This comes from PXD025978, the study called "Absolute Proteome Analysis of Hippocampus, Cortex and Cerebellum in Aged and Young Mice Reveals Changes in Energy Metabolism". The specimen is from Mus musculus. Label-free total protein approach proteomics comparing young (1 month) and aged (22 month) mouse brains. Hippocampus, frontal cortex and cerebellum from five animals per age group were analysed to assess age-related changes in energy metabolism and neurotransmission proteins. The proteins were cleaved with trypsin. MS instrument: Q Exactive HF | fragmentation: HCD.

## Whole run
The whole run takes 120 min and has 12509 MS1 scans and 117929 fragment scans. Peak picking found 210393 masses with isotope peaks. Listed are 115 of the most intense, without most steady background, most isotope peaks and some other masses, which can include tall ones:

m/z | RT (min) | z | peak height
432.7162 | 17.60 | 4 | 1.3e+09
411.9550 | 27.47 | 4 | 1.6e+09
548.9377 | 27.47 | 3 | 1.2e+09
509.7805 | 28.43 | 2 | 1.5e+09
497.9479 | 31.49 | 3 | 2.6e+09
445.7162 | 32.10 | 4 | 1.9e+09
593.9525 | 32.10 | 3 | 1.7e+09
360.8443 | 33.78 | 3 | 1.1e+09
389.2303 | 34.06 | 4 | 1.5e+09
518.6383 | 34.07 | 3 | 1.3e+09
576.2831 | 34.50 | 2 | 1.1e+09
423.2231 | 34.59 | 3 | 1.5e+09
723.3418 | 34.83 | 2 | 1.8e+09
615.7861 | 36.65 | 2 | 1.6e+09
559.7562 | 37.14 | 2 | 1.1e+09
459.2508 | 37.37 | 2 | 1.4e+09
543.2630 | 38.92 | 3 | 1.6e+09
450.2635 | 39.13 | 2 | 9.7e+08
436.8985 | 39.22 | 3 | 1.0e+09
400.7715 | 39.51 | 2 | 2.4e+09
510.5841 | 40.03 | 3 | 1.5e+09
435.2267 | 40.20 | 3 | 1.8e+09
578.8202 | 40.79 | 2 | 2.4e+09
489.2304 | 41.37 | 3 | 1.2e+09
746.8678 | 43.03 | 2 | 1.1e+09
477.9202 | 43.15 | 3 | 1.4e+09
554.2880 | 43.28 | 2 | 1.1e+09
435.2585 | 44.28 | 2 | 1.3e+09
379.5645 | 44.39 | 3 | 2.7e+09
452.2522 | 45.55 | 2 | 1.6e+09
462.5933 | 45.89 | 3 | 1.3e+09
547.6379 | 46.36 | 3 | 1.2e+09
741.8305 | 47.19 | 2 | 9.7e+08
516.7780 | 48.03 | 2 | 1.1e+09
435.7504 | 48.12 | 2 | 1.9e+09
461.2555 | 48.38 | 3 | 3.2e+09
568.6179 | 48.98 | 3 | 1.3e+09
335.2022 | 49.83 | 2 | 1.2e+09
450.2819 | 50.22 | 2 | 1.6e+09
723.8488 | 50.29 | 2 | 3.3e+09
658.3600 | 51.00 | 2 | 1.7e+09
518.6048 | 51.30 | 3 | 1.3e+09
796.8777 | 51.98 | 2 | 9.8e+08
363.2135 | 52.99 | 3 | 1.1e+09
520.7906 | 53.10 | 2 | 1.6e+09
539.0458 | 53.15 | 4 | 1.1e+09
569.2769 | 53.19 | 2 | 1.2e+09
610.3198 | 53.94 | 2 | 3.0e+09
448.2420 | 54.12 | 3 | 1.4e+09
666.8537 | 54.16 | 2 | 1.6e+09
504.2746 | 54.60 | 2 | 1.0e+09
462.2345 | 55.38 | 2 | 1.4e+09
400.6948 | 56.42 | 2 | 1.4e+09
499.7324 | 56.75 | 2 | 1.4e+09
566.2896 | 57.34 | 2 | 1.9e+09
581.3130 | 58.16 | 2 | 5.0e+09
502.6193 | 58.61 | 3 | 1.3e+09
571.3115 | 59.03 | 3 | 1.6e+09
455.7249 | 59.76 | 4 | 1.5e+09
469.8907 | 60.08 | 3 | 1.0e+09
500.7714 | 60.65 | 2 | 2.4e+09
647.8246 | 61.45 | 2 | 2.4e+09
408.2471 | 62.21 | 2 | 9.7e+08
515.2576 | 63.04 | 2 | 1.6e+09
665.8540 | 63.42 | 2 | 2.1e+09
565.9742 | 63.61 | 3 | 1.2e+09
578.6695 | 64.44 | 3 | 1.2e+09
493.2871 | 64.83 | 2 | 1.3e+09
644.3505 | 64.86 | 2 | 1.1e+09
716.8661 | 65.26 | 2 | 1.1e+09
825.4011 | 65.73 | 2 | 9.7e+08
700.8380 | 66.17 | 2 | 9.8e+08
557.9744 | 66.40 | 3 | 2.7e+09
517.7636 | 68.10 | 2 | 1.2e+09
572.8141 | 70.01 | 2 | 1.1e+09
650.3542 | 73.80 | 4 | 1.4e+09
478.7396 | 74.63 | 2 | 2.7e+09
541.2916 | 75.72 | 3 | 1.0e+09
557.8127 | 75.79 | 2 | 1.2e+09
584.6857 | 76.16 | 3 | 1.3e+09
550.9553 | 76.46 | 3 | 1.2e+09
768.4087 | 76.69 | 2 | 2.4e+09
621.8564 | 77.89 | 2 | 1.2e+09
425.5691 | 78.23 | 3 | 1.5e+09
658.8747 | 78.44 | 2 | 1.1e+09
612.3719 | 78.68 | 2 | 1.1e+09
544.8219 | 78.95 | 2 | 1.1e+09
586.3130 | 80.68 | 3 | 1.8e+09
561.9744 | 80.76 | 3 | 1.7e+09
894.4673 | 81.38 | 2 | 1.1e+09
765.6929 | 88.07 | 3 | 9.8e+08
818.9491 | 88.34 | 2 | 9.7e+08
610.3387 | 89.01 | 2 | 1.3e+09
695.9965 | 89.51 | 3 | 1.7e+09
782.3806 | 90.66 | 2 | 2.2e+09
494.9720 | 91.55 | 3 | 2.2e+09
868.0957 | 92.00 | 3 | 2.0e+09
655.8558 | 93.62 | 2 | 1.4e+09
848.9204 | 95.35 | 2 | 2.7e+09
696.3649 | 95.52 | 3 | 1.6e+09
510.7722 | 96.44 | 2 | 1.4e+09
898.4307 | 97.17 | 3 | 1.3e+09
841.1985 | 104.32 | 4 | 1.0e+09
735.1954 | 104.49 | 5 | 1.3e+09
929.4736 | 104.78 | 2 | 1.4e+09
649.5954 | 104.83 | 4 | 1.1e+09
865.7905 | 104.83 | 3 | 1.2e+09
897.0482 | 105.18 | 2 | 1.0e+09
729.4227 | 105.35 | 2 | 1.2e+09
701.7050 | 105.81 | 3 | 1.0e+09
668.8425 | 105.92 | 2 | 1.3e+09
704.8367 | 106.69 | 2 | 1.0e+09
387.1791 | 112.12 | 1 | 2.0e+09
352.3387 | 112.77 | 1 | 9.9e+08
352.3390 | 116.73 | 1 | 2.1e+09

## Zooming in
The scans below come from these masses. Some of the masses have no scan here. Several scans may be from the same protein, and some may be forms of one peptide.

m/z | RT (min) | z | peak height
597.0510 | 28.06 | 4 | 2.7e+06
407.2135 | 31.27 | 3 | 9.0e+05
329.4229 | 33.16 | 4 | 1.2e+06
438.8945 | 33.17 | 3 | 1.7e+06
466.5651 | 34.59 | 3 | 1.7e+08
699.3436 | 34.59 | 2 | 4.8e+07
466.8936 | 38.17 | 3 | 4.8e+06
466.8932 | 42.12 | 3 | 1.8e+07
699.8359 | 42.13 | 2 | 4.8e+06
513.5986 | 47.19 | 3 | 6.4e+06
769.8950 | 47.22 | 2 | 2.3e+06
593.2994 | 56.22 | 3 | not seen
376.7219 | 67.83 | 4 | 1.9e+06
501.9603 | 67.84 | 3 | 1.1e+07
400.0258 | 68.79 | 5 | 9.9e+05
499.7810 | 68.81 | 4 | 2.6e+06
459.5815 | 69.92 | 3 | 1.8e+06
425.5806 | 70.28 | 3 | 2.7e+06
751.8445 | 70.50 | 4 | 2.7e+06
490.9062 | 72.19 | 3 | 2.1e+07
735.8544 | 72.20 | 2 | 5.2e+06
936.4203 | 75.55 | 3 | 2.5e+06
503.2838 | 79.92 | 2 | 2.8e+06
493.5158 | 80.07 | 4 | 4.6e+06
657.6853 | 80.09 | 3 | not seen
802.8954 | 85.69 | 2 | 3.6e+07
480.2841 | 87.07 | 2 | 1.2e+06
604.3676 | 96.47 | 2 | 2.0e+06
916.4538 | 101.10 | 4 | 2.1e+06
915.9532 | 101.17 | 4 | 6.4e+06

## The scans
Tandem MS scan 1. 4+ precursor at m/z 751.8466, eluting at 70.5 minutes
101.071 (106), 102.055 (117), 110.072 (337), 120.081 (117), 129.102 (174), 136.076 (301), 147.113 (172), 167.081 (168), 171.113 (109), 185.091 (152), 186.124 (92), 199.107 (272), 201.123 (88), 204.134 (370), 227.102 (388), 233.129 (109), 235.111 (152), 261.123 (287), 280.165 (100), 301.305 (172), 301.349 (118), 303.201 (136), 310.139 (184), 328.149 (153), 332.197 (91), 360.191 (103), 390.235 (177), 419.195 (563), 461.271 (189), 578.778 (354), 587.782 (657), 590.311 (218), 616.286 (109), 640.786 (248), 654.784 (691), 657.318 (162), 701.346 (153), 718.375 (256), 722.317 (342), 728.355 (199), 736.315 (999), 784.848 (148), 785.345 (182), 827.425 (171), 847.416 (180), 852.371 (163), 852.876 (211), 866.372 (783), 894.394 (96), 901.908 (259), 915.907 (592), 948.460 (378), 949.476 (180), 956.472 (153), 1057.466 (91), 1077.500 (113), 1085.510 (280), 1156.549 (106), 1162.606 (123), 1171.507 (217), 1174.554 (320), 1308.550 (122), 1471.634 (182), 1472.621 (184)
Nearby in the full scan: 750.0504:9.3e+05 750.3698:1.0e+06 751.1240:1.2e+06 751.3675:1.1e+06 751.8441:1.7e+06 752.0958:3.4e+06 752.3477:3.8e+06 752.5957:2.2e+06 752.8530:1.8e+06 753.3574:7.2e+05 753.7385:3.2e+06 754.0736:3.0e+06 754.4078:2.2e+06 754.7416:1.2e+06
Peak annotations: {"y1 +K": 147.113, "y2 +G": 204.134, "y3 +V": 303.201, "y4 +S": 390.235, "y5 +A": 461.271, "y6 +E": 590.311, "y7 +Q": 718.375, "y8 +E": 847.416, "y9 +T": 948.460, "y10 +E": 1077.500, "y11 +P": 1174.554, "y11++": 587.782, "b5": 616.286, "b7 +MF": 894.394, "b8 +Y": 1057.466, "b9 +N": 1171.507, "b10 +H": 1308.550, "b10++": 654.784, "b11 +Y": 1471.634, "b11++": 736.315, "b12++ +P": 784.848, "b13++ +Y": 866.372, "b14++ +V": 915.907, "y1-H2O": 129.102, "y2-H2O": 186.124, "y7-NH3": 701.346, "y11-H2O": 1156.549, "y11-H2O++": 578.778, "int PE-CO": 199.107, "int PE": 227.102, "int YP-CO": 233.129, "int YP": 261.123, "int PET-H2O": 310.139, "int PET": 328.149, "int PYV": 360.191, "imm. Q": 101.071, "imm. E": 102.055, "imm. H": 110.072, "imm. F": 120.081, "imm. Y": 136.076, "b12++ isotope": 785.345}
Proposed peptides:
1) MVRNDMFYNHYPYVPETEQEASVGK	0.99

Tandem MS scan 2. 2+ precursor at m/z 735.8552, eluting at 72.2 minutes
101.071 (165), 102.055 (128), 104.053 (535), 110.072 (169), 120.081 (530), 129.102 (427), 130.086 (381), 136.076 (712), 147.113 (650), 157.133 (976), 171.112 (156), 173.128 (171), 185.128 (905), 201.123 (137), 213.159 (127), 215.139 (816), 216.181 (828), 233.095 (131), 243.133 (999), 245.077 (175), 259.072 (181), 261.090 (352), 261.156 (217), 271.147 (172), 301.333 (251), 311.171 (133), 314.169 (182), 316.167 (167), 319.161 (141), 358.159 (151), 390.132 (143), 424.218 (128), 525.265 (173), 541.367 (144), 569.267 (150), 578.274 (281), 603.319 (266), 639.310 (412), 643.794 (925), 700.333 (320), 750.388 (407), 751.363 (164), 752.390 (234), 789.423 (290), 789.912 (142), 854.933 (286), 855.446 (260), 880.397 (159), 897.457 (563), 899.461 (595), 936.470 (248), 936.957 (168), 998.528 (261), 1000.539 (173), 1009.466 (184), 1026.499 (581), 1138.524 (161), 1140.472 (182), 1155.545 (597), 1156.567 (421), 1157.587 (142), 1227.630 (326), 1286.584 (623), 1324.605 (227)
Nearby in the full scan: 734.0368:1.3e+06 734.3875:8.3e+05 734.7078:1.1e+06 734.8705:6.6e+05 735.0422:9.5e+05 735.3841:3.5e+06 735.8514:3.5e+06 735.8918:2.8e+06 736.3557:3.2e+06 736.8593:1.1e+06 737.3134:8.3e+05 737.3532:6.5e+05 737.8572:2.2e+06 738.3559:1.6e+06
Peak annotations: {"y1 +K": 147.113, "y3 +GD": 319.161, "y5 +RQ": 603.319, "y6 +F": 750.388, "y7 +F": 897.457, "y8 +E": 1026.499, "y9 +E": 1155.545, "y9++": 578.274, "y10 +M": 1286.584, "y10++": 643.794, "y11++ +L": 700.333, "b2 +AL": 185.128, "b3 +M": 316.167, "b11": 1324.605, "y1-H2O": 129.102, "y1-NH3": 130.086, "y8-NH3": 1009.466, "y9-NH3": 1138.524, "y9-H2O++": 569.267, "a2": 157.133, "int ME-CO": 233.095, "int ME": 261.090, "int MEE": 390.132, "imm. Q": 101.071, "imm. E": 102.055, "imm. M": 104.053, "imm. F": 120.081}
Proposed peptides:
1) ALMEEFFRQGDK	0.99

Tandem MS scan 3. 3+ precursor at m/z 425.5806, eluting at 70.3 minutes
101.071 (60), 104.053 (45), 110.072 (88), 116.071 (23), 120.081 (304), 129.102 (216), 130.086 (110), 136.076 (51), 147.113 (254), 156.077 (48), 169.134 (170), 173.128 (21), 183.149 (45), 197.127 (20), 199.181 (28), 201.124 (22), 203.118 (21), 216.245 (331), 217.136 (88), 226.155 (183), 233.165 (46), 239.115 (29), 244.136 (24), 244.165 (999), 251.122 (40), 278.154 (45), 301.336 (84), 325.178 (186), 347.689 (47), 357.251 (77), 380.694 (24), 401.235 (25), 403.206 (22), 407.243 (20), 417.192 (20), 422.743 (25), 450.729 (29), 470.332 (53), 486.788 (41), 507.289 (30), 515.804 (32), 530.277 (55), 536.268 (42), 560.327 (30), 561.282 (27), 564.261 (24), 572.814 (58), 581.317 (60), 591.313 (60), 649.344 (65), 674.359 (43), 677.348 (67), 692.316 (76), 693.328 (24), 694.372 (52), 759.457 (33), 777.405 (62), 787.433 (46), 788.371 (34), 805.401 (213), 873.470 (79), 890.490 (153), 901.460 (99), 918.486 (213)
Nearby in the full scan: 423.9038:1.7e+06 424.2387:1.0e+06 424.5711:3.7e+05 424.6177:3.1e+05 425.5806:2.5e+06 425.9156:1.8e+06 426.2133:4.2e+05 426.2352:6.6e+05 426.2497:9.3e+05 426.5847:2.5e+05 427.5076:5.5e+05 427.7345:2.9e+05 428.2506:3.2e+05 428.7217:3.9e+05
Peak annotations: {"y1 +K": 147.113, "y2 +P": 244.165, "y3 +I": 357.251, "y4 +L": 470.332, "y8++": 515.804, "y9++ +M": 581.317, "b3 +LMR": 401.235, "b4 +E": 530.277, "b5 +F": 677.348, "b6 +Q": 805.401, "b6++": 403.206, "b7 +L": 918.486, "y1-H2O": 129.102, "y1-NH3": 130.086, "y2-H2O": 226.155, "y9-NH3++": 572.814, "b6-NH3": 788.371, "b7-NH3": 901.460, "b8-H2O++": 507.289, "a2": 217.136, "a5": 649.344, "a6": 777.405, "a7": 890.490, "int MRE": 417.192, "int MREF": 564.261, "imm. Q": 101.071, "imm. M": 104.053, "imm. F": 120.081}
Proposed peptides:
1) LMREFQLIPK	0.99

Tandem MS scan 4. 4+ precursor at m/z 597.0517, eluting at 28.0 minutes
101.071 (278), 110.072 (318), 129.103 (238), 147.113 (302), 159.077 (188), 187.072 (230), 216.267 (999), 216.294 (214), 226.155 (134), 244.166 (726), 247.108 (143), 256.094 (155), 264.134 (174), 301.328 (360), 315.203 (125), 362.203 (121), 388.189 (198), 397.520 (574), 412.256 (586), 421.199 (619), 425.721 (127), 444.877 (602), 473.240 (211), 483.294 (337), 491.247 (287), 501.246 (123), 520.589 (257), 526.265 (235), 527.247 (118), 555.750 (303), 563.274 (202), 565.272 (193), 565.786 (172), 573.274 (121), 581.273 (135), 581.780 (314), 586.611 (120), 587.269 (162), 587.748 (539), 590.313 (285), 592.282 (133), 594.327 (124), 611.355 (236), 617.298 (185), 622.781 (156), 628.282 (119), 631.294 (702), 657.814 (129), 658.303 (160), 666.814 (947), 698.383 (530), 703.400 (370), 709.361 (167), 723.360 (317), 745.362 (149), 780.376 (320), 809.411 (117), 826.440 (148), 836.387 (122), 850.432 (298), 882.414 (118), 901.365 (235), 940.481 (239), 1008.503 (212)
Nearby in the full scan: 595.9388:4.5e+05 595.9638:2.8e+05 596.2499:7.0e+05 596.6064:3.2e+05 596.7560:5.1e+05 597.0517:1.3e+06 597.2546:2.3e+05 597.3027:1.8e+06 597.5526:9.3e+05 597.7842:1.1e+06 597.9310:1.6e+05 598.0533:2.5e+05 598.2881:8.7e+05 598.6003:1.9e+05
Peak annotations: {"y1 +K": 147.113, "y2 +P": 244.166, "y3 +A": 315.203, "y4 +P": 412.256, "y5 +A": 483.294, "y6 +Q": 611.355, "y7 +S": 698.383, "y8 +Q": 826.440, "y9 +N": 940.481, "b4": 501.246, "b6 +PF": 745.362, "b7 +H": 882.414, "b9++ +GN": 527.247, "b10+++ +H": 397.520, "b11++ +A": 631.294, "b11+++": 421.199, "b12++ +A": 666.814, "b12+++": 444.877, "b13++ +I": 723.360, "b14++ +N": 780.376, "b14+++": 520.589, "b15+++ +Q": 563.274, "b16+++ +S": 592.282, "y1-H2O": 129.103, "y2-H2O": 226.155, "y6-NH3": 594.327, "y8-NH3": 809.411, "b5-NH3": 581.273, "b10-NH3++": 587.269, "b11-NH3++": 622.781, "b12-H2O++": 657.814, "b12-NH3++": 658.303, "imm. Q": 101.071, "imm. H": 110.072}
Proposed peptides:
1) ERQSPFHGNHAAINQSQAPAPK	0.99

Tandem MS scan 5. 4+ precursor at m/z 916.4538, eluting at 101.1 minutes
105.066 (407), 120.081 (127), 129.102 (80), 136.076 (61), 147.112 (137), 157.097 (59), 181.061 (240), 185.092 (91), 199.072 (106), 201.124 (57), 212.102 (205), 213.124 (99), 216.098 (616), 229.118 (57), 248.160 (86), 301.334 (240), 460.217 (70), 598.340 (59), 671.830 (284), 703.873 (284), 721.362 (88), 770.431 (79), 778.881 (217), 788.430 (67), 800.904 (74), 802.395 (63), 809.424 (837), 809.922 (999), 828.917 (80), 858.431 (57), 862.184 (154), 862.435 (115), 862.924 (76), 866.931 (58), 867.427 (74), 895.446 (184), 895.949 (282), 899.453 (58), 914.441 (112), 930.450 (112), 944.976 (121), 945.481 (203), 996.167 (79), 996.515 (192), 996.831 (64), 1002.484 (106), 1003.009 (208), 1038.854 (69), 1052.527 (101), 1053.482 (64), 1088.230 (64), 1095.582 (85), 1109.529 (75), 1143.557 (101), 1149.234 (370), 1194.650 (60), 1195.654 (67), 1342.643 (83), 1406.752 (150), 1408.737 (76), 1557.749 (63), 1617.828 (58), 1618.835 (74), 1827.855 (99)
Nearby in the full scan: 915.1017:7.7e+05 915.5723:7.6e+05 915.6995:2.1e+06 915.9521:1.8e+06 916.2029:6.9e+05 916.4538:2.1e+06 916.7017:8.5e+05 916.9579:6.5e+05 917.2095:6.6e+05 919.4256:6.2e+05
Peak annotations: {"y1 +K": 147.112, "y2 +T": 248.160, "y8": 996.515, "y9 +V": 1095.582, "y10 +V": 1194.650, "y12 +PD": 1406.752, "y12++": 703.873, "y14 +PN": 1617.828, "y14++": 809.424, "y15++ +D": 866.931, "y16++ +G": 895.446, "y17++ +V": 944.976, "y18++ +D": 1002.484, "y20++ +DV": 1109.529, "b2 +SQ": 216.098, "b13": 1557.749, "b14++ +V": 828.917, "y1-H2O": 129.102, "y14-NH3++": 800.904, "y15-NH3++": 858.431, "b2-NH3": 199.072, "int QPSF": 460.217, "int PSFQWR": 802.395, "imm. F": 120.081, "y14++ isotope": 809.922, "y15++ isotope": 867.427, "y16++ isotope": 895.949, "y17++ isotope": 945.481, "y10 isotope": 1195.654, "y14 isotope": 1618.835}
Proposed peptides:
1) SQPSFQWRQPSLDVDVGDPNPDVVSFRATWTK isolated at M+3	0.90

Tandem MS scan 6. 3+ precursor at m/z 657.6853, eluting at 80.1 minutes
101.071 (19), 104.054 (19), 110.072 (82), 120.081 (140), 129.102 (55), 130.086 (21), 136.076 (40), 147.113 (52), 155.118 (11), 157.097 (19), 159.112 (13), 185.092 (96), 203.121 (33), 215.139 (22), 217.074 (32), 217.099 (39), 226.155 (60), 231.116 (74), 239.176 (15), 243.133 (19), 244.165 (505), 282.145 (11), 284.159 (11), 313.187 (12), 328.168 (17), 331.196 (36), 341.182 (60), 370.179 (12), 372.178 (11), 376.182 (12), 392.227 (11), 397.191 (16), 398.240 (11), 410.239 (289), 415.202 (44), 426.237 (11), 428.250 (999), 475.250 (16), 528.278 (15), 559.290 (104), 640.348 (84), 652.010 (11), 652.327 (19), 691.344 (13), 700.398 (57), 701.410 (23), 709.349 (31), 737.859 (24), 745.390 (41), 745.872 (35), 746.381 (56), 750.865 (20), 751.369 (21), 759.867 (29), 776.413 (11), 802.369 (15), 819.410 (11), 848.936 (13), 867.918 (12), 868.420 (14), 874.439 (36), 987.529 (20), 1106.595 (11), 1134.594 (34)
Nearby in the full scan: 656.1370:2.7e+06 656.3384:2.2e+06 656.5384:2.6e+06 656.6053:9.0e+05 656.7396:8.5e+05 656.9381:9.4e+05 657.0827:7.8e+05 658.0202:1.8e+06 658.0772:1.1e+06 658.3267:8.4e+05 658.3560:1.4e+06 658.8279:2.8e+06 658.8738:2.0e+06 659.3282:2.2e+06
Peak annotations: {"y1 +K": 147.113, "y6": 700.398, "y12++": 737.859, "b7": 874.439, "b8 +I": 987.529, "b9 +F": 1134.594, "b14++": 848.936, "y1-H2O": 129.102, "y1-NH3": 130.086, "b9-NH3++": 559.290, "a9": 1106.595, "p-NH3+++": 652.010, "imm. Q": 101.071, "imm. H": 110.072, "imm. F": 120.081}
Proposed peptides:
1) IQRVDFDIFHPSLQQK	0.90

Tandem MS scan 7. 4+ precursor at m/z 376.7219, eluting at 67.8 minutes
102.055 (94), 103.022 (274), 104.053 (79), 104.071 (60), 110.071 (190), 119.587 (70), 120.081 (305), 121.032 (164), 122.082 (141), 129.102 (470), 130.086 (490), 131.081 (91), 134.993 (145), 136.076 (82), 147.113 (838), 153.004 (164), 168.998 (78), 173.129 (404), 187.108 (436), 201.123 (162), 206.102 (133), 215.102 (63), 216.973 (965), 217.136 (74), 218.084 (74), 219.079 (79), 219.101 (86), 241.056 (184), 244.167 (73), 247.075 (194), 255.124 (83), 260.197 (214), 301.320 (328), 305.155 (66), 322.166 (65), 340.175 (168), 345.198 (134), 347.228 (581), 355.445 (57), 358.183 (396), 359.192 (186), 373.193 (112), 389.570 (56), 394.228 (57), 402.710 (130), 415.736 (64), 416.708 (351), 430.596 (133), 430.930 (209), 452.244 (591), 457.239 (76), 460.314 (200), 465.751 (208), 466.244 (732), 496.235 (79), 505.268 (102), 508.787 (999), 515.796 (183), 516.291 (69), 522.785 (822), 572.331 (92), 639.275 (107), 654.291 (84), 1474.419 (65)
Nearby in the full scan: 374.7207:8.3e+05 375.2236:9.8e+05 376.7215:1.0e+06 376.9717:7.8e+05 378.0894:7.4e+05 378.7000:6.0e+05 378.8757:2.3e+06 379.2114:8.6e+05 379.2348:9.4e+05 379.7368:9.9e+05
Peak annotations: {"y1 +K": 147.113, "y2 +L": 260.197, "y3 +S": 347.228, "y4 +I": 460.314, "y11+++": 430.596, "b2 +DV": 215.102, "b6++": 373.193, "b7++ +S": 416.708, "b8++ +V": 466.244, "b9++ +L": 522.785, "y1-H2O": 129.102, "y1-NH3": 130.086, "b8-H2O++": 457.239, "a2": 187.108, "imm. M": 104.053, "y11+++ isotope": 430.930}
Proposed peptides:
1) DVSRMRSVLISLK	0.99

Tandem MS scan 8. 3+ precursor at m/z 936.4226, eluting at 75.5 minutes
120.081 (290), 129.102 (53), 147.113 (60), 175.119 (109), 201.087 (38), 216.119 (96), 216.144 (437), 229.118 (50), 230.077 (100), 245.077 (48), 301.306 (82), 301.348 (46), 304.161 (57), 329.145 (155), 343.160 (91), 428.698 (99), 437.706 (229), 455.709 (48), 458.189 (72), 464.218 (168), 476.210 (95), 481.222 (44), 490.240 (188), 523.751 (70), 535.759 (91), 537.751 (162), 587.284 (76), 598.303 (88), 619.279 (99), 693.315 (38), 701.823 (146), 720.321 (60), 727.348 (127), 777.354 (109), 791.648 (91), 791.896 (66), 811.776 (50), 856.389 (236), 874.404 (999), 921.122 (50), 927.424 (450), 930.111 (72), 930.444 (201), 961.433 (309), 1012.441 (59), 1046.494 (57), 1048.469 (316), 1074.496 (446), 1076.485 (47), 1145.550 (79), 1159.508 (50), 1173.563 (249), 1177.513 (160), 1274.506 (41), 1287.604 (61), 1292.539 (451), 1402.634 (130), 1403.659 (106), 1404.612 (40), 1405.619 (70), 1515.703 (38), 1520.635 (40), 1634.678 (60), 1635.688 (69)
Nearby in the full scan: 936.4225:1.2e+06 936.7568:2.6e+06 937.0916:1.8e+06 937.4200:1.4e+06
Peak annotations: {"y1 +R": 175.119, "y2 +E": 304.161, "y3 +W": 490.240, "y4 +E": 619.279, "y6 +GT": 777.354, "y7 +P": 874.404, "y7++": 437.706, "y8 +S": 961.433, "y8++": 481.222, "y9 +S": 1048.469, "y10 +E": 1177.513, "y11 +D": 1292.539, "y12 +I": 1405.619, "y13 +D": 1520.635, "y14 +N": 1634.678, "b6": 598.303, "b7 +E": 727.348, "b8 +E": 856.389, "b8++": 428.698, "b9 +A": 927.424, "b9++": 464.218, "b10 +F": 1074.496, "b10++": 537.751, "b11 +V": 1173.563, "b11++": 587.284, "b12 +N": 1287.604, "b13 +D": 1402.634, "b13++": 701.823, "b14 +I": 1515.703, "b22++": 1159.508, "b9-NH3++": 455.709, "a10": 1046.494, "int AE": 201.087, "int DI": 229.118, "int ND": 230.077, "int DE": 245.077, "int VND": 329.145, "int NDI": 343.160, "int NDID": 458.189, "int FVND": 476.210, "imm. F": 120.081, "y14 isotope": 1635.688}
Proposed peptides:
1) ANNRAAEEAFVNDIDESSPGTEWER	0.99

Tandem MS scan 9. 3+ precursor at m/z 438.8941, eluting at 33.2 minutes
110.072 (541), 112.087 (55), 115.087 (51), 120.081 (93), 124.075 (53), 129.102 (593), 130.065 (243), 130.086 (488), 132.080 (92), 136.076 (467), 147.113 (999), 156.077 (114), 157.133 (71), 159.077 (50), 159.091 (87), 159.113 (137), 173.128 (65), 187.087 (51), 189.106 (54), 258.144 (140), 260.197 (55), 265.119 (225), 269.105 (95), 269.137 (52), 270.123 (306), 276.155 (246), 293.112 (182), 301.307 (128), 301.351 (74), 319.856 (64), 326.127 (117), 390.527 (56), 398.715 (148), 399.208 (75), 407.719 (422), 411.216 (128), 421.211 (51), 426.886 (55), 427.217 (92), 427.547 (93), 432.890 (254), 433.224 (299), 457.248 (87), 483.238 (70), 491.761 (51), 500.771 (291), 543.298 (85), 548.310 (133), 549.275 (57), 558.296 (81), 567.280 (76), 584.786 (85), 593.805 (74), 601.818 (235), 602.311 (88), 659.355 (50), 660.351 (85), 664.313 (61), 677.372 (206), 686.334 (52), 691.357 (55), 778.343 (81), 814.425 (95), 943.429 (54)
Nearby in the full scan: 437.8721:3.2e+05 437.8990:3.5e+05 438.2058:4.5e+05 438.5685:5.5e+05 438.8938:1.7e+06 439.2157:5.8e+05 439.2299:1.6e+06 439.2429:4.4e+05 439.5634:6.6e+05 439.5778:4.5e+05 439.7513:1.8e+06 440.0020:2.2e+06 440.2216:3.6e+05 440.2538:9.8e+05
Peak annotations: {"y1 +K": 147.113, "y5": 677.372, "y6 +H": 814.425, "y6++": 407.719, "y7++ +V": 457.248, "y8++ +S": 500.771, "y9++ +W": 593.805, "b9++": 584.786, "y1-H2O": 129.102, "y1-NH3": 130.086, "y5-H2O": 659.355, "y5-NH3": 660.351, "y6-H2O++": 398.715, "y6-NH3++": 399.208, "y8-H2O++": 491.761, "b4-H2O": 483.238, "p-H2O+++": 432.890, "p-NH3+++": 433.224, "int HSRW": 567.280, "imm. H": 110.072, "imm. R-NH3": 112.087, "imm. W": 159.091}
Proposed peptides:
1) QWSVHSRWTK	0.99

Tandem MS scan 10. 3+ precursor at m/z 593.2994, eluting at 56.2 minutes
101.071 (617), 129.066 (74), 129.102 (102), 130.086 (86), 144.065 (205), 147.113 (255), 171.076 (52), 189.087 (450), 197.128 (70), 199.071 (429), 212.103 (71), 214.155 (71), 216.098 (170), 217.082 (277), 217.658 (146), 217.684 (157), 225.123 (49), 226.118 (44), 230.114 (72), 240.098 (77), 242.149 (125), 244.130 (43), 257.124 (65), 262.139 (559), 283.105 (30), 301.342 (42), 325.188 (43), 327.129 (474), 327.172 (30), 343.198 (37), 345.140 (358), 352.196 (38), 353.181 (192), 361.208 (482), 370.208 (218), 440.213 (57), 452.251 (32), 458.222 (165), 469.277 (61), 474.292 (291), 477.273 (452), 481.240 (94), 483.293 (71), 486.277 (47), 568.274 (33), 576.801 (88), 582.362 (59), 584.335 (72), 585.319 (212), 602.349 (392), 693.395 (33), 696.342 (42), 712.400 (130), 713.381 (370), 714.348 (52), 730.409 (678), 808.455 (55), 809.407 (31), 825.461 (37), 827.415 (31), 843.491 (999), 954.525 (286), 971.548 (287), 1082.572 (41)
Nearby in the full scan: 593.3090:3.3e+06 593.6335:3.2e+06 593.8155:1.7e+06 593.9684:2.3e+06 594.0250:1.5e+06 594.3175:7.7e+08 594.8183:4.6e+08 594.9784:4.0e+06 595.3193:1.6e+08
Peak annotations: {"y1 +K": 147.113, "y2 +D": 262.139, "y3++ +D": 189.087, "b2 +ES": 217.082, "b3 +Q": 345.140, "b4 +L": 458.222, "y1-H2O": 129.102, "y1-NH3": 130.086, "y2-H2O": 244.130, "y10-NH3++": 568.274, "b2-H2O": 199.071, "b3-H2O": 327.129, "b4-H2O": 440.213, "imm. Q": 101.071}
Proposed peptides:
1) ESQLPALAIYESVDDK	0.90

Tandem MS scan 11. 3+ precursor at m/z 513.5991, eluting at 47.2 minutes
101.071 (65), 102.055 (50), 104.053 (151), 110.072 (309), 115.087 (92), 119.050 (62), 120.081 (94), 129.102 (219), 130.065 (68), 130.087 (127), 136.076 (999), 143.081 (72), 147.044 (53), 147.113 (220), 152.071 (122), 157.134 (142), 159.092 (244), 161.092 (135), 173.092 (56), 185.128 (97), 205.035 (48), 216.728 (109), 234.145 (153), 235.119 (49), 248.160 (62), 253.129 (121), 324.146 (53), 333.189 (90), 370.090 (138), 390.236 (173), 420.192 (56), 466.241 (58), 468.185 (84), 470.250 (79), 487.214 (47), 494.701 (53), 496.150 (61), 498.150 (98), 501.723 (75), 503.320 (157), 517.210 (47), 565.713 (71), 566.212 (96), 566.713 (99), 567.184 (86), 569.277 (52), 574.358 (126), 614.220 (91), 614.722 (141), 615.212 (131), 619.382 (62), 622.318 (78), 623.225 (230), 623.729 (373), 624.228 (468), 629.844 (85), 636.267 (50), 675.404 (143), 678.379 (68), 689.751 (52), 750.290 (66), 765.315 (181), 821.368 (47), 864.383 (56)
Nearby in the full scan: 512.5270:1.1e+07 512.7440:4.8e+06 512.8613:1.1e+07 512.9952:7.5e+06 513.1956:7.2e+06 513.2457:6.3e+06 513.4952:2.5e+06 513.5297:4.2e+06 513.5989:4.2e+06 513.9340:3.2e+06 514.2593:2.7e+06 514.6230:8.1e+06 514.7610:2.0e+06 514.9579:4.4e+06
Peak annotations: {"y1 +K": 147.113, "y2 +S": 234.145, "y4 +GV": 390.236, "y5 +L": 503.320, "y6 +A": 574.358, "y7 +T": 675.404, "b4": 468.185, "b6 +PA": 636.267, "b7 +E": 765.315, "b8 +V": 864.383, "y1-H2O": 129.102, "y1-NH3": 130.087, "imm. E": 102.055, "imm. H": 110.072}
Proposed peptides:
1) DNTHPAEVTALGVSK	0.99

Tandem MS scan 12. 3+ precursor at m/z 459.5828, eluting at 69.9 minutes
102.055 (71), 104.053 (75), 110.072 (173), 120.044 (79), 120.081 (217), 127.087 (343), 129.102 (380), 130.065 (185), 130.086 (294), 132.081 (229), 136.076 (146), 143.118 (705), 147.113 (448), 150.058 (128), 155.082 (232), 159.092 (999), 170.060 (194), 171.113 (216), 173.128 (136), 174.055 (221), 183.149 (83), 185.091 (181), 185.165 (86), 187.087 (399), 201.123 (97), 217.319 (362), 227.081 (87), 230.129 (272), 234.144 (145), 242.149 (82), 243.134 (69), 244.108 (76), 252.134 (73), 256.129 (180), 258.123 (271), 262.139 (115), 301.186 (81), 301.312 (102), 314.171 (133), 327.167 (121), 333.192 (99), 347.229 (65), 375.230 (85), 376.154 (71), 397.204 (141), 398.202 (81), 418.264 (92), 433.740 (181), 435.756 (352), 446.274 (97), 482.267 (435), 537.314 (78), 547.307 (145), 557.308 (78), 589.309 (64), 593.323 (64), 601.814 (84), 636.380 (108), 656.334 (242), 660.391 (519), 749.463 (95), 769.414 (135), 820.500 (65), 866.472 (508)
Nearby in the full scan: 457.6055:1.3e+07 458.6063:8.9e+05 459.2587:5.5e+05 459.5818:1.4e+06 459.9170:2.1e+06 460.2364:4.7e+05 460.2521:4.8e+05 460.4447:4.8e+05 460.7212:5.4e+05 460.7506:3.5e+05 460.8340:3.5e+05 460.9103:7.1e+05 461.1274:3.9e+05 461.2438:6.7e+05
Peak annotations: {"y1 +K": 147.113, "y2 +D": 262.139, "y6": 656.334, "y7 +I": 769.414, "y8 +P": 866.472, "y8++": 433.740, "y9++ +P": 482.267, "b2 +GL": 171.113, "y1-H2O": 129.102, "y1-NH3": 130.086, "a2": 143.118, "int GPP": 252.134, "int PPIGSH": 589.309, "imm. H": 110.072, "imm. W": 159.092}
Proposed peptides:
1) GLWGPPIGSHLDK	0.99

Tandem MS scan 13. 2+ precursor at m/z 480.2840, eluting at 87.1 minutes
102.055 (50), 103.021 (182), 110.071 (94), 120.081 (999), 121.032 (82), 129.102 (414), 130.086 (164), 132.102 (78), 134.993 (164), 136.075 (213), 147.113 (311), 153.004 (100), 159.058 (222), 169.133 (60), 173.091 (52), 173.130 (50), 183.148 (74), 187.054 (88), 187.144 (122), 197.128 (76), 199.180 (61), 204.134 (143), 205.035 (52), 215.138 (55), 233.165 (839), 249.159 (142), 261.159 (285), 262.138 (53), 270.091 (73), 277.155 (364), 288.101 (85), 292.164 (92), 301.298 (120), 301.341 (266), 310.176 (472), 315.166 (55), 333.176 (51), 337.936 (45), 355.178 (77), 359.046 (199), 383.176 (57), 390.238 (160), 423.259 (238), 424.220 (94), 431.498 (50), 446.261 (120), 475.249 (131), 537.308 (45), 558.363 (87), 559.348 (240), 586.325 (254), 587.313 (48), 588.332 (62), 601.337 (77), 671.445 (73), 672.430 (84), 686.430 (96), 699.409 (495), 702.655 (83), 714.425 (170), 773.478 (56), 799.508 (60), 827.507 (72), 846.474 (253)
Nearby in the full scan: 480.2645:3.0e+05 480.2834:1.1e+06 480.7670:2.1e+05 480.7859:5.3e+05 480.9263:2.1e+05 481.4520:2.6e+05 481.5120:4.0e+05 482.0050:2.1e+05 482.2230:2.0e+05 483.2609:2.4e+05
Peak annotations: {"y1 +K": 147.113, "y2 +Y": 310.176, "y3 +L": 423.259, "y4 +Y": 586.325, "y5 +I": 699.409, "y6 +F": 846.474, "b2 +LF": 261.159, "b4 +IY": 537.308, "y1-H2O": 129.102, "y1-NH3": 130.086, "y2-H2O": 292.164, "a2": 233.165, "int IY-CO": 249.159, "int IY": 277.155, "int IYL": 390.238, "int FIY": 424.220, "imm. F": 120.081, "imm. Y": 136.075}
Proposed peptides:
1) LFIYLYK	0.99

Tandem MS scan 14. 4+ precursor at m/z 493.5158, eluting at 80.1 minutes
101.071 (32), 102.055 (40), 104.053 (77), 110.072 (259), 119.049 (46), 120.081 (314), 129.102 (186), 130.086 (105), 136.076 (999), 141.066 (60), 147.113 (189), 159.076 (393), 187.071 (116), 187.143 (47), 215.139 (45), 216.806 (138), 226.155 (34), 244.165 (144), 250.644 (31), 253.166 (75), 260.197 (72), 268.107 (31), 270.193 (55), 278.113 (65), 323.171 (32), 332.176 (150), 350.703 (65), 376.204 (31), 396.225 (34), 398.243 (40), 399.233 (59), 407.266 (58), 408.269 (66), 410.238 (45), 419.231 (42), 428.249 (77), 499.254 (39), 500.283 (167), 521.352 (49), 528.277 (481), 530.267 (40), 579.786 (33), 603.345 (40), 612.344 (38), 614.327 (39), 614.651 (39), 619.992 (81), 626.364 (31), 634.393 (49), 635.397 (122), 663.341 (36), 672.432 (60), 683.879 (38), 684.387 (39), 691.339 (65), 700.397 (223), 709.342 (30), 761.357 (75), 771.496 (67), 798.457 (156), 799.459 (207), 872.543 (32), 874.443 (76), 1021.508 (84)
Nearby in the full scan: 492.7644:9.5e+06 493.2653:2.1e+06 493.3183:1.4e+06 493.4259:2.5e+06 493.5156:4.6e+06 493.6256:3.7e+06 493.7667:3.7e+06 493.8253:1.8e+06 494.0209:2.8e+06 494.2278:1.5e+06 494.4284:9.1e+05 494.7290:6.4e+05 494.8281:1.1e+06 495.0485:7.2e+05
The same neutral mass as scan 6, at another charge and at about the same time. The peaks in common include that scan's b7, y1 and y6.
Peak annotations: {"y1 +K": 147.113, "y5": 603.345, "y6 +P": 700.397, "y6++": 350.703, "y7++ +H": 419.231, "y15+++": 619.992, "b5": 612.344, "b7 +FD": 874.443, "y1-H2O": 129.102, "y1-NH3": 130.086, "imm. Q": 101.071, "imm. H": 110.072, "imm. F": 120.081}
Proposed peptides:
1) IQRVDFDIFHPSLQQK	0.90

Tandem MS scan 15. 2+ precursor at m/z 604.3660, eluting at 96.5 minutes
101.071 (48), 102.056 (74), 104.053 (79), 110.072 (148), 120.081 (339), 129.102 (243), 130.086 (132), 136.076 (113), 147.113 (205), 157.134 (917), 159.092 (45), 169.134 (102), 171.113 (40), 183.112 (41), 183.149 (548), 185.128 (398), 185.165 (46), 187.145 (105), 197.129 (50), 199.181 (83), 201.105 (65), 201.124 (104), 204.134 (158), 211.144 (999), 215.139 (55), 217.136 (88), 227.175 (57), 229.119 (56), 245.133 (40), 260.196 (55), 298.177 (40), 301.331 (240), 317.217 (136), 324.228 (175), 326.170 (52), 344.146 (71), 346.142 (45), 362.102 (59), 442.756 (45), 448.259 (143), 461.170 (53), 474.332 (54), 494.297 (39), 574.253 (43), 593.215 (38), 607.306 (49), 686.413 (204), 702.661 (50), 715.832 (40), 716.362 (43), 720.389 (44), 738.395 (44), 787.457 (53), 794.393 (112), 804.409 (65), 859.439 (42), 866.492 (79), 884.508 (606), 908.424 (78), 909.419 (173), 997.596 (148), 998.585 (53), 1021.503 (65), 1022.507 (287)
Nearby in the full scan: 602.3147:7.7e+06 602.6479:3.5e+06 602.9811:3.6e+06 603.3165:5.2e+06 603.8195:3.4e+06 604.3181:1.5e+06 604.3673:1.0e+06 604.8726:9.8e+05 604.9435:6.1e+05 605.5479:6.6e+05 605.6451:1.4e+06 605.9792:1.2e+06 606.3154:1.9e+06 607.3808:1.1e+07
Peak annotations: {"y1 +K": 147.113, "y2 +L": 260.196, "y4 +LT": 474.332, "y6 +PD": 686.413, "y7 +T": 787.457, "y8 +P": 884.508, "y8++": 442.756, "y9 +L": 997.596, "b2 +PL": 211.144, "b3 +L": 324.228, "y1-H2O": 129.102, "y1-NH3": 130.086, "y8-H2O": 866.492, "a2": 183.149, "int PDL": 326.170}
Proposed peptides:
1) PLLPTPDLTLK	0.99

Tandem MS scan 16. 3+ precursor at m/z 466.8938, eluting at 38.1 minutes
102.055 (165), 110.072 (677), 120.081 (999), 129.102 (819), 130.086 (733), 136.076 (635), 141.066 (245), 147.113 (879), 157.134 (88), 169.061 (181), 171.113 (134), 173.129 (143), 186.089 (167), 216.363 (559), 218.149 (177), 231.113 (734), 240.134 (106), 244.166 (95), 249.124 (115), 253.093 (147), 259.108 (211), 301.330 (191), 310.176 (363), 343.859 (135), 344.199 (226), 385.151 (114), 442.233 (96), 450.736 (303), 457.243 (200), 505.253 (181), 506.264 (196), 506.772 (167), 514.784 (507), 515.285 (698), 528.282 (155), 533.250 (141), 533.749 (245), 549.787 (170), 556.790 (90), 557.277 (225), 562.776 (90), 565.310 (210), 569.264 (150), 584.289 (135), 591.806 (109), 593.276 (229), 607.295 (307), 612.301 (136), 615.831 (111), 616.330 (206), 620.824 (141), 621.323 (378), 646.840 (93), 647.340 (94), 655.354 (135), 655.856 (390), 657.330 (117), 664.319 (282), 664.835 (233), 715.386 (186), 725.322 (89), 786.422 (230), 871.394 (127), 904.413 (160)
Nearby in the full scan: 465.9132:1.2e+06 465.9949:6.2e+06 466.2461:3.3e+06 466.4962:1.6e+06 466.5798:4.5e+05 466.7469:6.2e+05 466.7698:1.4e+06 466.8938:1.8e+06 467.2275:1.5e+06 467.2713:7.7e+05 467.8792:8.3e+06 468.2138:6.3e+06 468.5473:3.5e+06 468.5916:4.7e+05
Peak annotations: {"y1 +K": 147.113, "y2 +Y": 310.176, "y3 +F": 457.243, "y4 +A": 528.282, "y5 +E": 657.330, "y9++": 549.787, "y10++ +N[Deamidated]": 607.295, "y11++ +N": 664.319, "b2 +AN": 186.089, "b8": 871.394, "y1-H2O": 129.102, "y1-NH3": 130.086, "b2-NH3": 169.061, "b7-NH3": 725.322, "imm. E": 102.055, "imm. F": 120.081, "imm. Y": 136.076}
Proposed peptides:
1) ANN[Deamidated]RVADEAFYK	0.98

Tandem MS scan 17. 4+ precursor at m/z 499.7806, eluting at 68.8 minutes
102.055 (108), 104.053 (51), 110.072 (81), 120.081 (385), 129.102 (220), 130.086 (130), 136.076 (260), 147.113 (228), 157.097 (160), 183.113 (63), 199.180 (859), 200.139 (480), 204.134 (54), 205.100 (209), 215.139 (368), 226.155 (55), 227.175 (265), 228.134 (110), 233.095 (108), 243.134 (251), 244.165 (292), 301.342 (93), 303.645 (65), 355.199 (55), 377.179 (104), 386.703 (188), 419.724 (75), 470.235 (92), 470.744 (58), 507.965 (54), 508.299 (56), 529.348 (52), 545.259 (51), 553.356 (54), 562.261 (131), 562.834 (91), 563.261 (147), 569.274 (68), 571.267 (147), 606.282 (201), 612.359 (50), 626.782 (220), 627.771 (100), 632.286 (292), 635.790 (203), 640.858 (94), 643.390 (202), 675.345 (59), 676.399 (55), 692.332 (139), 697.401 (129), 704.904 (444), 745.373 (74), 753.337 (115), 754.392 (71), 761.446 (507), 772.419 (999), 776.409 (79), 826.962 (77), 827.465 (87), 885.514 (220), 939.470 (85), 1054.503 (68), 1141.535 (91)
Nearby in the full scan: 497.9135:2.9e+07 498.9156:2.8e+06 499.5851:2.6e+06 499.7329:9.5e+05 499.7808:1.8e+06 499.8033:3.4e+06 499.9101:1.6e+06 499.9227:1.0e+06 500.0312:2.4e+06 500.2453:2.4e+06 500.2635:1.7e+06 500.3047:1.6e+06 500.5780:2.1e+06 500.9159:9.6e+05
Peak annotations: {"y1 +K": 147.113, "y4 +HLR": 553.356, "y11++": 676.399, "y12++ +G": 704.904, "y13++ +L": 761.446, "y13+++": 507.965, "y14++ +M": 826.962, "b2 +LE": 243.134, "y1-H2O": 129.102, "y1-NH3": 130.086, "y3-NH3++": 200.139, "a2": 215.139, "imm. E": 102.055, "imm. M": 104.053, "imm. H": 110.072, "y13+++ isotope": 508.299, "y14++ isotope": 827.465}
Proposed peptides:
1) LETMLGSAREEILHLRK	0.90
Likely also present: LLESDYFRYYK, charge 3, m/z 499.59; its peaks: b2 227.175, y5 776.409, y6 939.470, y7 1054.503, y8 1141.535

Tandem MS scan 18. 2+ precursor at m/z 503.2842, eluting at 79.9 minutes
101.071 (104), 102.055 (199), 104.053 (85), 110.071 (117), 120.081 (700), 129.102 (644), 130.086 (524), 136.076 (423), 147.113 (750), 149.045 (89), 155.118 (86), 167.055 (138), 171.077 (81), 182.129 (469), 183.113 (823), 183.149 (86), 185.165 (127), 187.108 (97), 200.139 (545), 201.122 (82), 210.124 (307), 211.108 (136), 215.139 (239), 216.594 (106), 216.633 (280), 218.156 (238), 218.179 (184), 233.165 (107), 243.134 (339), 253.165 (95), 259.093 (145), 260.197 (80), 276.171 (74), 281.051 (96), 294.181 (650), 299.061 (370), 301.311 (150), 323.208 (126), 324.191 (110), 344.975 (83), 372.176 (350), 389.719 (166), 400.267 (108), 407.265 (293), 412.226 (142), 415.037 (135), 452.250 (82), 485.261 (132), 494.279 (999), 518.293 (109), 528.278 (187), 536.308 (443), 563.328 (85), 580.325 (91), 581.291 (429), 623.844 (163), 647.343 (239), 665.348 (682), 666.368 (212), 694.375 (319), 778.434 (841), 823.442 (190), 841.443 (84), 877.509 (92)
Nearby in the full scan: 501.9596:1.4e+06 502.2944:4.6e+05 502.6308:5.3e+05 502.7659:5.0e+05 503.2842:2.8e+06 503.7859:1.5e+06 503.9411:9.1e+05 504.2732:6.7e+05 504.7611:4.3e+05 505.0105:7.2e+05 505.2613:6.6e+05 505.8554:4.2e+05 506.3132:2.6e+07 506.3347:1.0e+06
Peak annotations: {"y1 +K": 147.113, "y2 +F": 294.181, "y3 +L": 407.265, "y4 +E": 536.308, "y5 +E": 665.348, "y6 +L": 778.434, "y6++": 389.719, "y7 +V": 877.509, "y1-H2O": 129.102, "y1-NH3": 130.086, "y2-H2O": 276.171, "y4-H2O": 518.293, "y5-H2O": 647.343, "b2-H2O": 210.124, "b2-NH3": 211.108, "b3-H2O": 323.208, "b3-NH3": 324.191, "b4-H2O": 452.250, "b5-H2O": 581.291, "b6-H2O": 694.375, "b7-H2O": 841.443, "a1": 101.071, "a2": 200.139, "p-H2O++": 494.279, "int LE-CO": 215.139, "int LE": 243.134, "int EE": 259.093, "int LEE": 372.176, "int LEEL": 485.261, "imm. E": 102.055, "imm. F": 120.081}
Proposed peptides:
1) QVLEELFK	0.99

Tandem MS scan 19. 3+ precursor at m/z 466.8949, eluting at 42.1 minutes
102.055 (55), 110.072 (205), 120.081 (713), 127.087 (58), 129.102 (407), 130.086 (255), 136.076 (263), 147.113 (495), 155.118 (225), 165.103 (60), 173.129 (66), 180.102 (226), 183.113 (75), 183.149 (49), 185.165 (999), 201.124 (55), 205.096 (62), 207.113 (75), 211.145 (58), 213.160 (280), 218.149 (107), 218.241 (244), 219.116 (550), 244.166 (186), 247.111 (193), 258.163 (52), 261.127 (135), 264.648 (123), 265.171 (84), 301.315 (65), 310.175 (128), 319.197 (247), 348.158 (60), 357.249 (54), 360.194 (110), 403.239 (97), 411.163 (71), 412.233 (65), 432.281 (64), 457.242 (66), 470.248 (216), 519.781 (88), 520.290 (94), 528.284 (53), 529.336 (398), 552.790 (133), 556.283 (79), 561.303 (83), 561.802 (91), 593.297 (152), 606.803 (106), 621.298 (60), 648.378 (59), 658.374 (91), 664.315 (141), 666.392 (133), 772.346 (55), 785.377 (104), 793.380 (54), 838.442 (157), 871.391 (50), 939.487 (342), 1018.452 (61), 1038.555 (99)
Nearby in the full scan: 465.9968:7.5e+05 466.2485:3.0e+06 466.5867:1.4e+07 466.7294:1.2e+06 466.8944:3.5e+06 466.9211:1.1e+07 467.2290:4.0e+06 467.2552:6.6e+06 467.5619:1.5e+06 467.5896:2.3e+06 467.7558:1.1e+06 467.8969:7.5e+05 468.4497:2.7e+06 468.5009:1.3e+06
Same precursor as scan 16, but 4 min later. A modification may sit on another residue here, which would move the fragments between the two sites. Recurring here: scan 16's b8, y1, y2, y3, y4 and y11++.
Peak annotations: {"y1 +K": 147.113, "y2 +Y": 310.175, "y3 +F": 457.242, "y4 +A": 528.284, "y4++": 264.648, "y6 +DE": 772.346, "y10++": 606.803, "y11++ +N[Deamidated]": 664.315, "b5": 556.283, "b8 +ADE": 871.391, "y1-H2O": 129.102, "y1-NH3": 130.086, "imm. E": 102.055, "imm. F": 120.081, "imm. Y": 136.076}
Proposed peptides:
1) AN[Deamidated]NRVADEAFYK	0.90
2) ANN[Deamidated]RVADEAFYK	0.05
These differ only in where the modification sits.

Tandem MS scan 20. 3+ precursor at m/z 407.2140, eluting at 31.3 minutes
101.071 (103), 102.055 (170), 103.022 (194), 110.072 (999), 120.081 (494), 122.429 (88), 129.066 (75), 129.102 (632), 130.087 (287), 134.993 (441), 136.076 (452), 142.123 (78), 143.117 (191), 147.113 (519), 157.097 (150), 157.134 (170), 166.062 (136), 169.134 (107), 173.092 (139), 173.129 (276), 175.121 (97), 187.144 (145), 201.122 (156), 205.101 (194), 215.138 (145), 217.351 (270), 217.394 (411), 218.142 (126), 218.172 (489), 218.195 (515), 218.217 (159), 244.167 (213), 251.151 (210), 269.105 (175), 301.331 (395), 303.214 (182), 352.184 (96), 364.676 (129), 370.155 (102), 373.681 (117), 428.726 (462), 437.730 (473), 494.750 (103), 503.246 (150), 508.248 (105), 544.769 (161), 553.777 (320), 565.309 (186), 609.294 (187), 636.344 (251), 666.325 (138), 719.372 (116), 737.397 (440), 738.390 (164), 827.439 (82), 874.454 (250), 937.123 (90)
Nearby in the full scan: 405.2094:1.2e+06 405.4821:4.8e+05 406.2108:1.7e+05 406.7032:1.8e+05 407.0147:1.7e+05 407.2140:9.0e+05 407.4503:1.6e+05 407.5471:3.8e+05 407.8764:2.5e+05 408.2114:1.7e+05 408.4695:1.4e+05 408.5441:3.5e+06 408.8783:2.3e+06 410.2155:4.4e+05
Peak annotations: {"y1 +K": 147.113, "y2 +R": 303.214, "y4 +FD": 565.309, "y5 +A": 636.344, "y6 +T": 737.397, "y7 +H": 874.454, "y7++": 437.730, "y8++ +M": 503.246, "y9++ +T": 553.777, "b2 +LT": 215.138, "y1-H2O": 129.102, "y1-NH3": 130.087, "y7-H2O++": 428.726, "y9-H2O++": 544.769, "a2": 187.144, "int TA": 173.092, "int MH": 269.105, "int TMH": 370.155, "imm. H": 110.072, "imm. F": 120.081}
Proposed peptides:
1) LTMHTAFDRK	0.99

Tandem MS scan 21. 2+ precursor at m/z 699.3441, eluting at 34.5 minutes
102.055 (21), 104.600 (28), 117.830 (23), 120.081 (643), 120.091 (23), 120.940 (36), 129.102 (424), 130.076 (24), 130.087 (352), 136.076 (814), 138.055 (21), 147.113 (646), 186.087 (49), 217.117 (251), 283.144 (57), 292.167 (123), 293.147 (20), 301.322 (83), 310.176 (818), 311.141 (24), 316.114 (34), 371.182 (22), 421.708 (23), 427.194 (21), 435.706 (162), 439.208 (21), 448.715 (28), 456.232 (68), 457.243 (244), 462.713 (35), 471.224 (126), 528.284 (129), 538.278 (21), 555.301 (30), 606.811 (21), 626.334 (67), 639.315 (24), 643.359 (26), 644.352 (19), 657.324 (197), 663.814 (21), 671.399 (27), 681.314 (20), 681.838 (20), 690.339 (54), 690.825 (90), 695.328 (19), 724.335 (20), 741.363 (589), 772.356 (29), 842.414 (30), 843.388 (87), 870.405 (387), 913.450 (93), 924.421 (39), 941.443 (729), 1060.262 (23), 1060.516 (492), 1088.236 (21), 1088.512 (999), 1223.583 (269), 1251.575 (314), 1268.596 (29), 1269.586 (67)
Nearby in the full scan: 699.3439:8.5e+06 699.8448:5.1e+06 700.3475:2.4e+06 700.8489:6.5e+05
Compared with scan 16, the neutral mass is about 0.99 Da lighter. The peaks in common include that scan's b2, y1, y2, y3, y4 and y5. Shifted by that mass, divided by the ion's charge: scan 16's b8 to 870.405, y10++ to 606.811.
Peak annotations: {"y1 +K": 147.113, "y2 +Y": 310.176, "y3 +F": 457.243, "y4 +A": 528.284, "y5 +E": 657.324, "y6 +D": 772.356, "y7 +A": 843.388, "y10++ +NRV": 606.811, "b2 +AN": 186.087, "b4 +NR": 456.232, "b5 +V": 555.301, "b6 +A": 626.334, "b7 +D": 741.363, "b7++": 371.182, "b8 +E": 870.405, "b8++": 435.706, "b9 +A": 941.443, "b9++": 471.224, "b10 +F": 1088.512, "b11 +Y": 1251.575, "y1-H2O": 129.102, "y1-NH3": 130.087, "y2-H2O": 292.167, "y2-NH3": 293.147, "y5-H2O": 639.315, "b4-NH3": 439.208, "b5-NH3": 538.278, "b7-NH3": 724.335, "b8-NH3++": 427.194, "b9-NH3": 924.421, "b9-NH3++": 462.713, "a8": 842.414, "a9": 913.450, "a10": 1060.516, "a11": 1223.583, "p-H2O++": 690.339, "p-NH3++": 690.825, "int FY-CO": 283.144, "int FY": 311.141, "int ADE": 316.114, "imm. E": 102.055, "imm. F": 120.081, "imm. Y": 136.076}
Proposed peptides:
1) ANNRVADEAFYK	0.99

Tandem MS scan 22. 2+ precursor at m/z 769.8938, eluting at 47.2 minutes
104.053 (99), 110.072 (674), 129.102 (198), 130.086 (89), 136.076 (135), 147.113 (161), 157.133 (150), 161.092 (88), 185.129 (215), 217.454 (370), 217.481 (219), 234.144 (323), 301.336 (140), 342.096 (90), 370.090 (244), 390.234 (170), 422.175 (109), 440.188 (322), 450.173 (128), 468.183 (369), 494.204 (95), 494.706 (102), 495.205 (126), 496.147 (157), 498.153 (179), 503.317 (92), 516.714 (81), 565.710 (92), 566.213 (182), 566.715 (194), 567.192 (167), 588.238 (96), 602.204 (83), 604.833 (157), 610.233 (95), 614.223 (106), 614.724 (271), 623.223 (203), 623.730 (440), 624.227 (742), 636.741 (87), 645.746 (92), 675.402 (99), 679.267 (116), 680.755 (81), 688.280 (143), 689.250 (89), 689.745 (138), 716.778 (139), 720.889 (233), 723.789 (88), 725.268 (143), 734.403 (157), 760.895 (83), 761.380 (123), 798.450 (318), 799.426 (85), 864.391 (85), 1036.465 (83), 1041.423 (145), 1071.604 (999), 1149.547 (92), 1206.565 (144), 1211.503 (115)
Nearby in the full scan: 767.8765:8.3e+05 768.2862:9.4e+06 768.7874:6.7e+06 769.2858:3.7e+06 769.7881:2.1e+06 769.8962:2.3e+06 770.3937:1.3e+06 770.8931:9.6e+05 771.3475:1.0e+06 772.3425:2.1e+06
The same neutral mass as scan 11, at another charge and at about the same time. Shared peaks include that scan's b4, b8, y1, y2, y4, y5 and y7.
Peak annotations: {"y1 +K": 147.113, "y2 +S": 234.144, "y4 +GV": 390.234, "y5 +L": 503.317, "y7 +TA": 675.402, "y11": 1071.604, "y12++ +H": 604.833, "b4": 468.183, "b8": 864.391, "b10 +TA": 1036.465, "b11 +L": 1149.547, "b12 +G": 1206.565, "y1-H2O": 129.102, "y1-NH3": 130.086, "b4-H2O": 450.173, "a4": 440.188, "p-H2O++": 760.895, "p-NH3++": 761.380, "imm. H": 110.072}
Proposed peptides:
1) DNTHPAEVTALGVSK	0.99

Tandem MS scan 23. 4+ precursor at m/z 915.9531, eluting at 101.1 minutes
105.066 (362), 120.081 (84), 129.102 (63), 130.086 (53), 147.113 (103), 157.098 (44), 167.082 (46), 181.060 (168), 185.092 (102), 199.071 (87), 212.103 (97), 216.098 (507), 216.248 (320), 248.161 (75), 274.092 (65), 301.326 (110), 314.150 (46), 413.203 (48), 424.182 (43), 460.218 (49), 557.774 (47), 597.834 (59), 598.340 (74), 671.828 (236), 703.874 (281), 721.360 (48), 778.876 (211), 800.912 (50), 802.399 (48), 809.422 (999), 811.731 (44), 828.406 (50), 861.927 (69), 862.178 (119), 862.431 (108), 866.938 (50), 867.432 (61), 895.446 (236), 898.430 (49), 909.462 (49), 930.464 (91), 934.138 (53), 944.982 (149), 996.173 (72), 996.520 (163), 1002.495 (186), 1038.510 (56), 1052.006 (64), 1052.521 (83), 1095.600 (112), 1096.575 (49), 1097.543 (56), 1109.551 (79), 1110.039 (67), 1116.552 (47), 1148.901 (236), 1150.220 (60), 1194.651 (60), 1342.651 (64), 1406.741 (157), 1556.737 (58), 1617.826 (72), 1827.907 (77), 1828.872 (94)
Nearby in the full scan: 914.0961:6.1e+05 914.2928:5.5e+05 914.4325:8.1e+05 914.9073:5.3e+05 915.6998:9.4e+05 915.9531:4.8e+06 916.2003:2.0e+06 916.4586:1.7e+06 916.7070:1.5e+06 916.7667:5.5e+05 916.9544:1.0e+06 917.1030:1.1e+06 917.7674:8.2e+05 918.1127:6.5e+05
Peak annotations: {"y1 +K": 147.113, "y2 +T": 248.161, "y8": 996.520, "y9 +V": 1095.600, "y10 +V": 1194.651, "y10++": 597.834, "y12 +PD": 1406.741, "y12++": 703.874, "y14 +PN": 1617.826, "y14++": 809.422, "y15++ +D": 866.938, "y16++ +G": 895.446, "y17++ +V": 944.982, "y18++ +D": 1002.495, "y20++ +DV": 1109.551, "y27+++": 1038.510, "y29+++ +SF": 1116.552, "y30+++ +P": 1148.901, "y30++++": 861.927, "b2 +SQ": 216.098, "y1-H2O": 129.102, "y1-NH3": 130.086, "y14-NH3++": 800.912, "b2-NH3": 199.071, "int VG": 157.098, "int PS-H2O": 167.082, "int PS": 185.092, "int PN": 212.103, "int PSLD": 413.203, "int DPNP": 424.182, "int QPSF": 460.218, "int PSFQWR": 802.399, "imm. F": 120.081, "y10++ isotope": 598.340, "y30++++ isotope": 862.178, "y30++++ 2nd isotope": 862.431}
Proposed peptides:
1) SQPSFQWRQPSLDVDVGDPNPDVVSFRATWTK isolated at M+1	0.90

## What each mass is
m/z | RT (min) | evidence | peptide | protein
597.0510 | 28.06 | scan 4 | ERQSPFHGNHAAINQSQAPAPK | Fam117b
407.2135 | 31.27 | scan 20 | LTMHTAFDRK | Wdfy3
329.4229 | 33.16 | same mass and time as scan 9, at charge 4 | QWSVHSRWTK | Pde1b
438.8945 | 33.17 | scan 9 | QWSVHSRWTK | Pde1b
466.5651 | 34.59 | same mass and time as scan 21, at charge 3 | ANNRVADEAFYK | Clta
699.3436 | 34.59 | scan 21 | ANNRVADEAFYK | Clta
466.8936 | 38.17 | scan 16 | ANN[Deamidated]RVADEAFYK | Clta
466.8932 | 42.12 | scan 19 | AN[Deamidated]NRVADEAFYK (site uncertain) | Clta
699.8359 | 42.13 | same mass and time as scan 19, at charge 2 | AN[Deamidated]NRVADEAFYK (site uncertain) | Clta
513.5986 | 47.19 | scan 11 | DNTHPAEVTALGVSK | Wdfy3
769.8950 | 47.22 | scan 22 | DNTHPAEVTALGVSK | Wdfy3
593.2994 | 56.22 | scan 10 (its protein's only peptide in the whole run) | ESQLPALAIYESVDDK | Erp27 (rests on one peptide)
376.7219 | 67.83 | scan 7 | DVSRMRSVLISLK | Clta
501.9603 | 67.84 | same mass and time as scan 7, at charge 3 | DVSRMRSVLISLK | Clta
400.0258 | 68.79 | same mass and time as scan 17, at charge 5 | LETMLGSAREEILHLRK | Hap1
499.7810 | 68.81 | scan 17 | LETMLGSAREEILHLRK | Hap1
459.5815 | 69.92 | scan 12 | GLWGPPIGSHLDK | Wdfy3
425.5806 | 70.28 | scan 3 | LMREFQLIPK | Wdfy3
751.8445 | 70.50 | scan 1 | MVRNDMFYNHYPYVPETEQEASVGK | Wdfy3
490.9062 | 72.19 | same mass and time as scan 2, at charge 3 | ALMEEFFRQGDK | Pde1b
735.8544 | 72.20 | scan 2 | ALMEEFFRQGDK | Pde1b
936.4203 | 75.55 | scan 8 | ANNRAAEEAFVNDIDESSPGTEWER | a variant or close relative of Clta
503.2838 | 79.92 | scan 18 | QVLEELFK | Wdfy3
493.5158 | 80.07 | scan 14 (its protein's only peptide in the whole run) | IQRVDFDIFHPSLQQK | Ndufaf6 (rests on one peptide)
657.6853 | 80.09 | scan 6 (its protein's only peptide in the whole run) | IQRVDFDIFHPSLQQK | Ndufaf6 (rests on one peptide)
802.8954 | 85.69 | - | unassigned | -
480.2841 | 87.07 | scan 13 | LFIYLYK | Wdfy3
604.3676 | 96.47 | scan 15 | PLLPTPDLTLK | Fam117b
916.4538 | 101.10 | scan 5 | SQPSFQWRQPSLDVDVGDPNPDVVSFRATWTK isolated at M+3 | Pde1b
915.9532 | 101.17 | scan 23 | SQPSFQWRQPSLDVDVGDPNPDVVSFRATWTK isolated at M+1 | Pde1b

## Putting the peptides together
- Scans 1, 3, 11, 12, 13, 18, 20 and 22: 7 peptides of WD repeat and FYVE domain-containing protein 3 (Wdfy3, Q6VNB8). These scans cover residues 768-774, 1539-1548, 2212-2219, 2355-2367, 2383-2407 and 3378-3402 of its 3508 residues.
- Scans 2, 5, 9 and 23: 3 peptides of Dual specificity calcium/calmodulin-dependent 3',5'-cyclic nucleotide phosphodiesterase 1B (Pde1b, Q01065). These scans cover residues 376-397 and 455-486 of its 535 residues.
- Scans 4 and 15: 2 peptides of Protein FAM117B (Fam117b, Q3U3E2). These scans cover residues 299-320 and 515-525 of its 584 residues.
- Scans 7, 8, 16, 19 and 21: 3 peptides of Clathrin light chain A (Clta, O08585) or of its close relatives.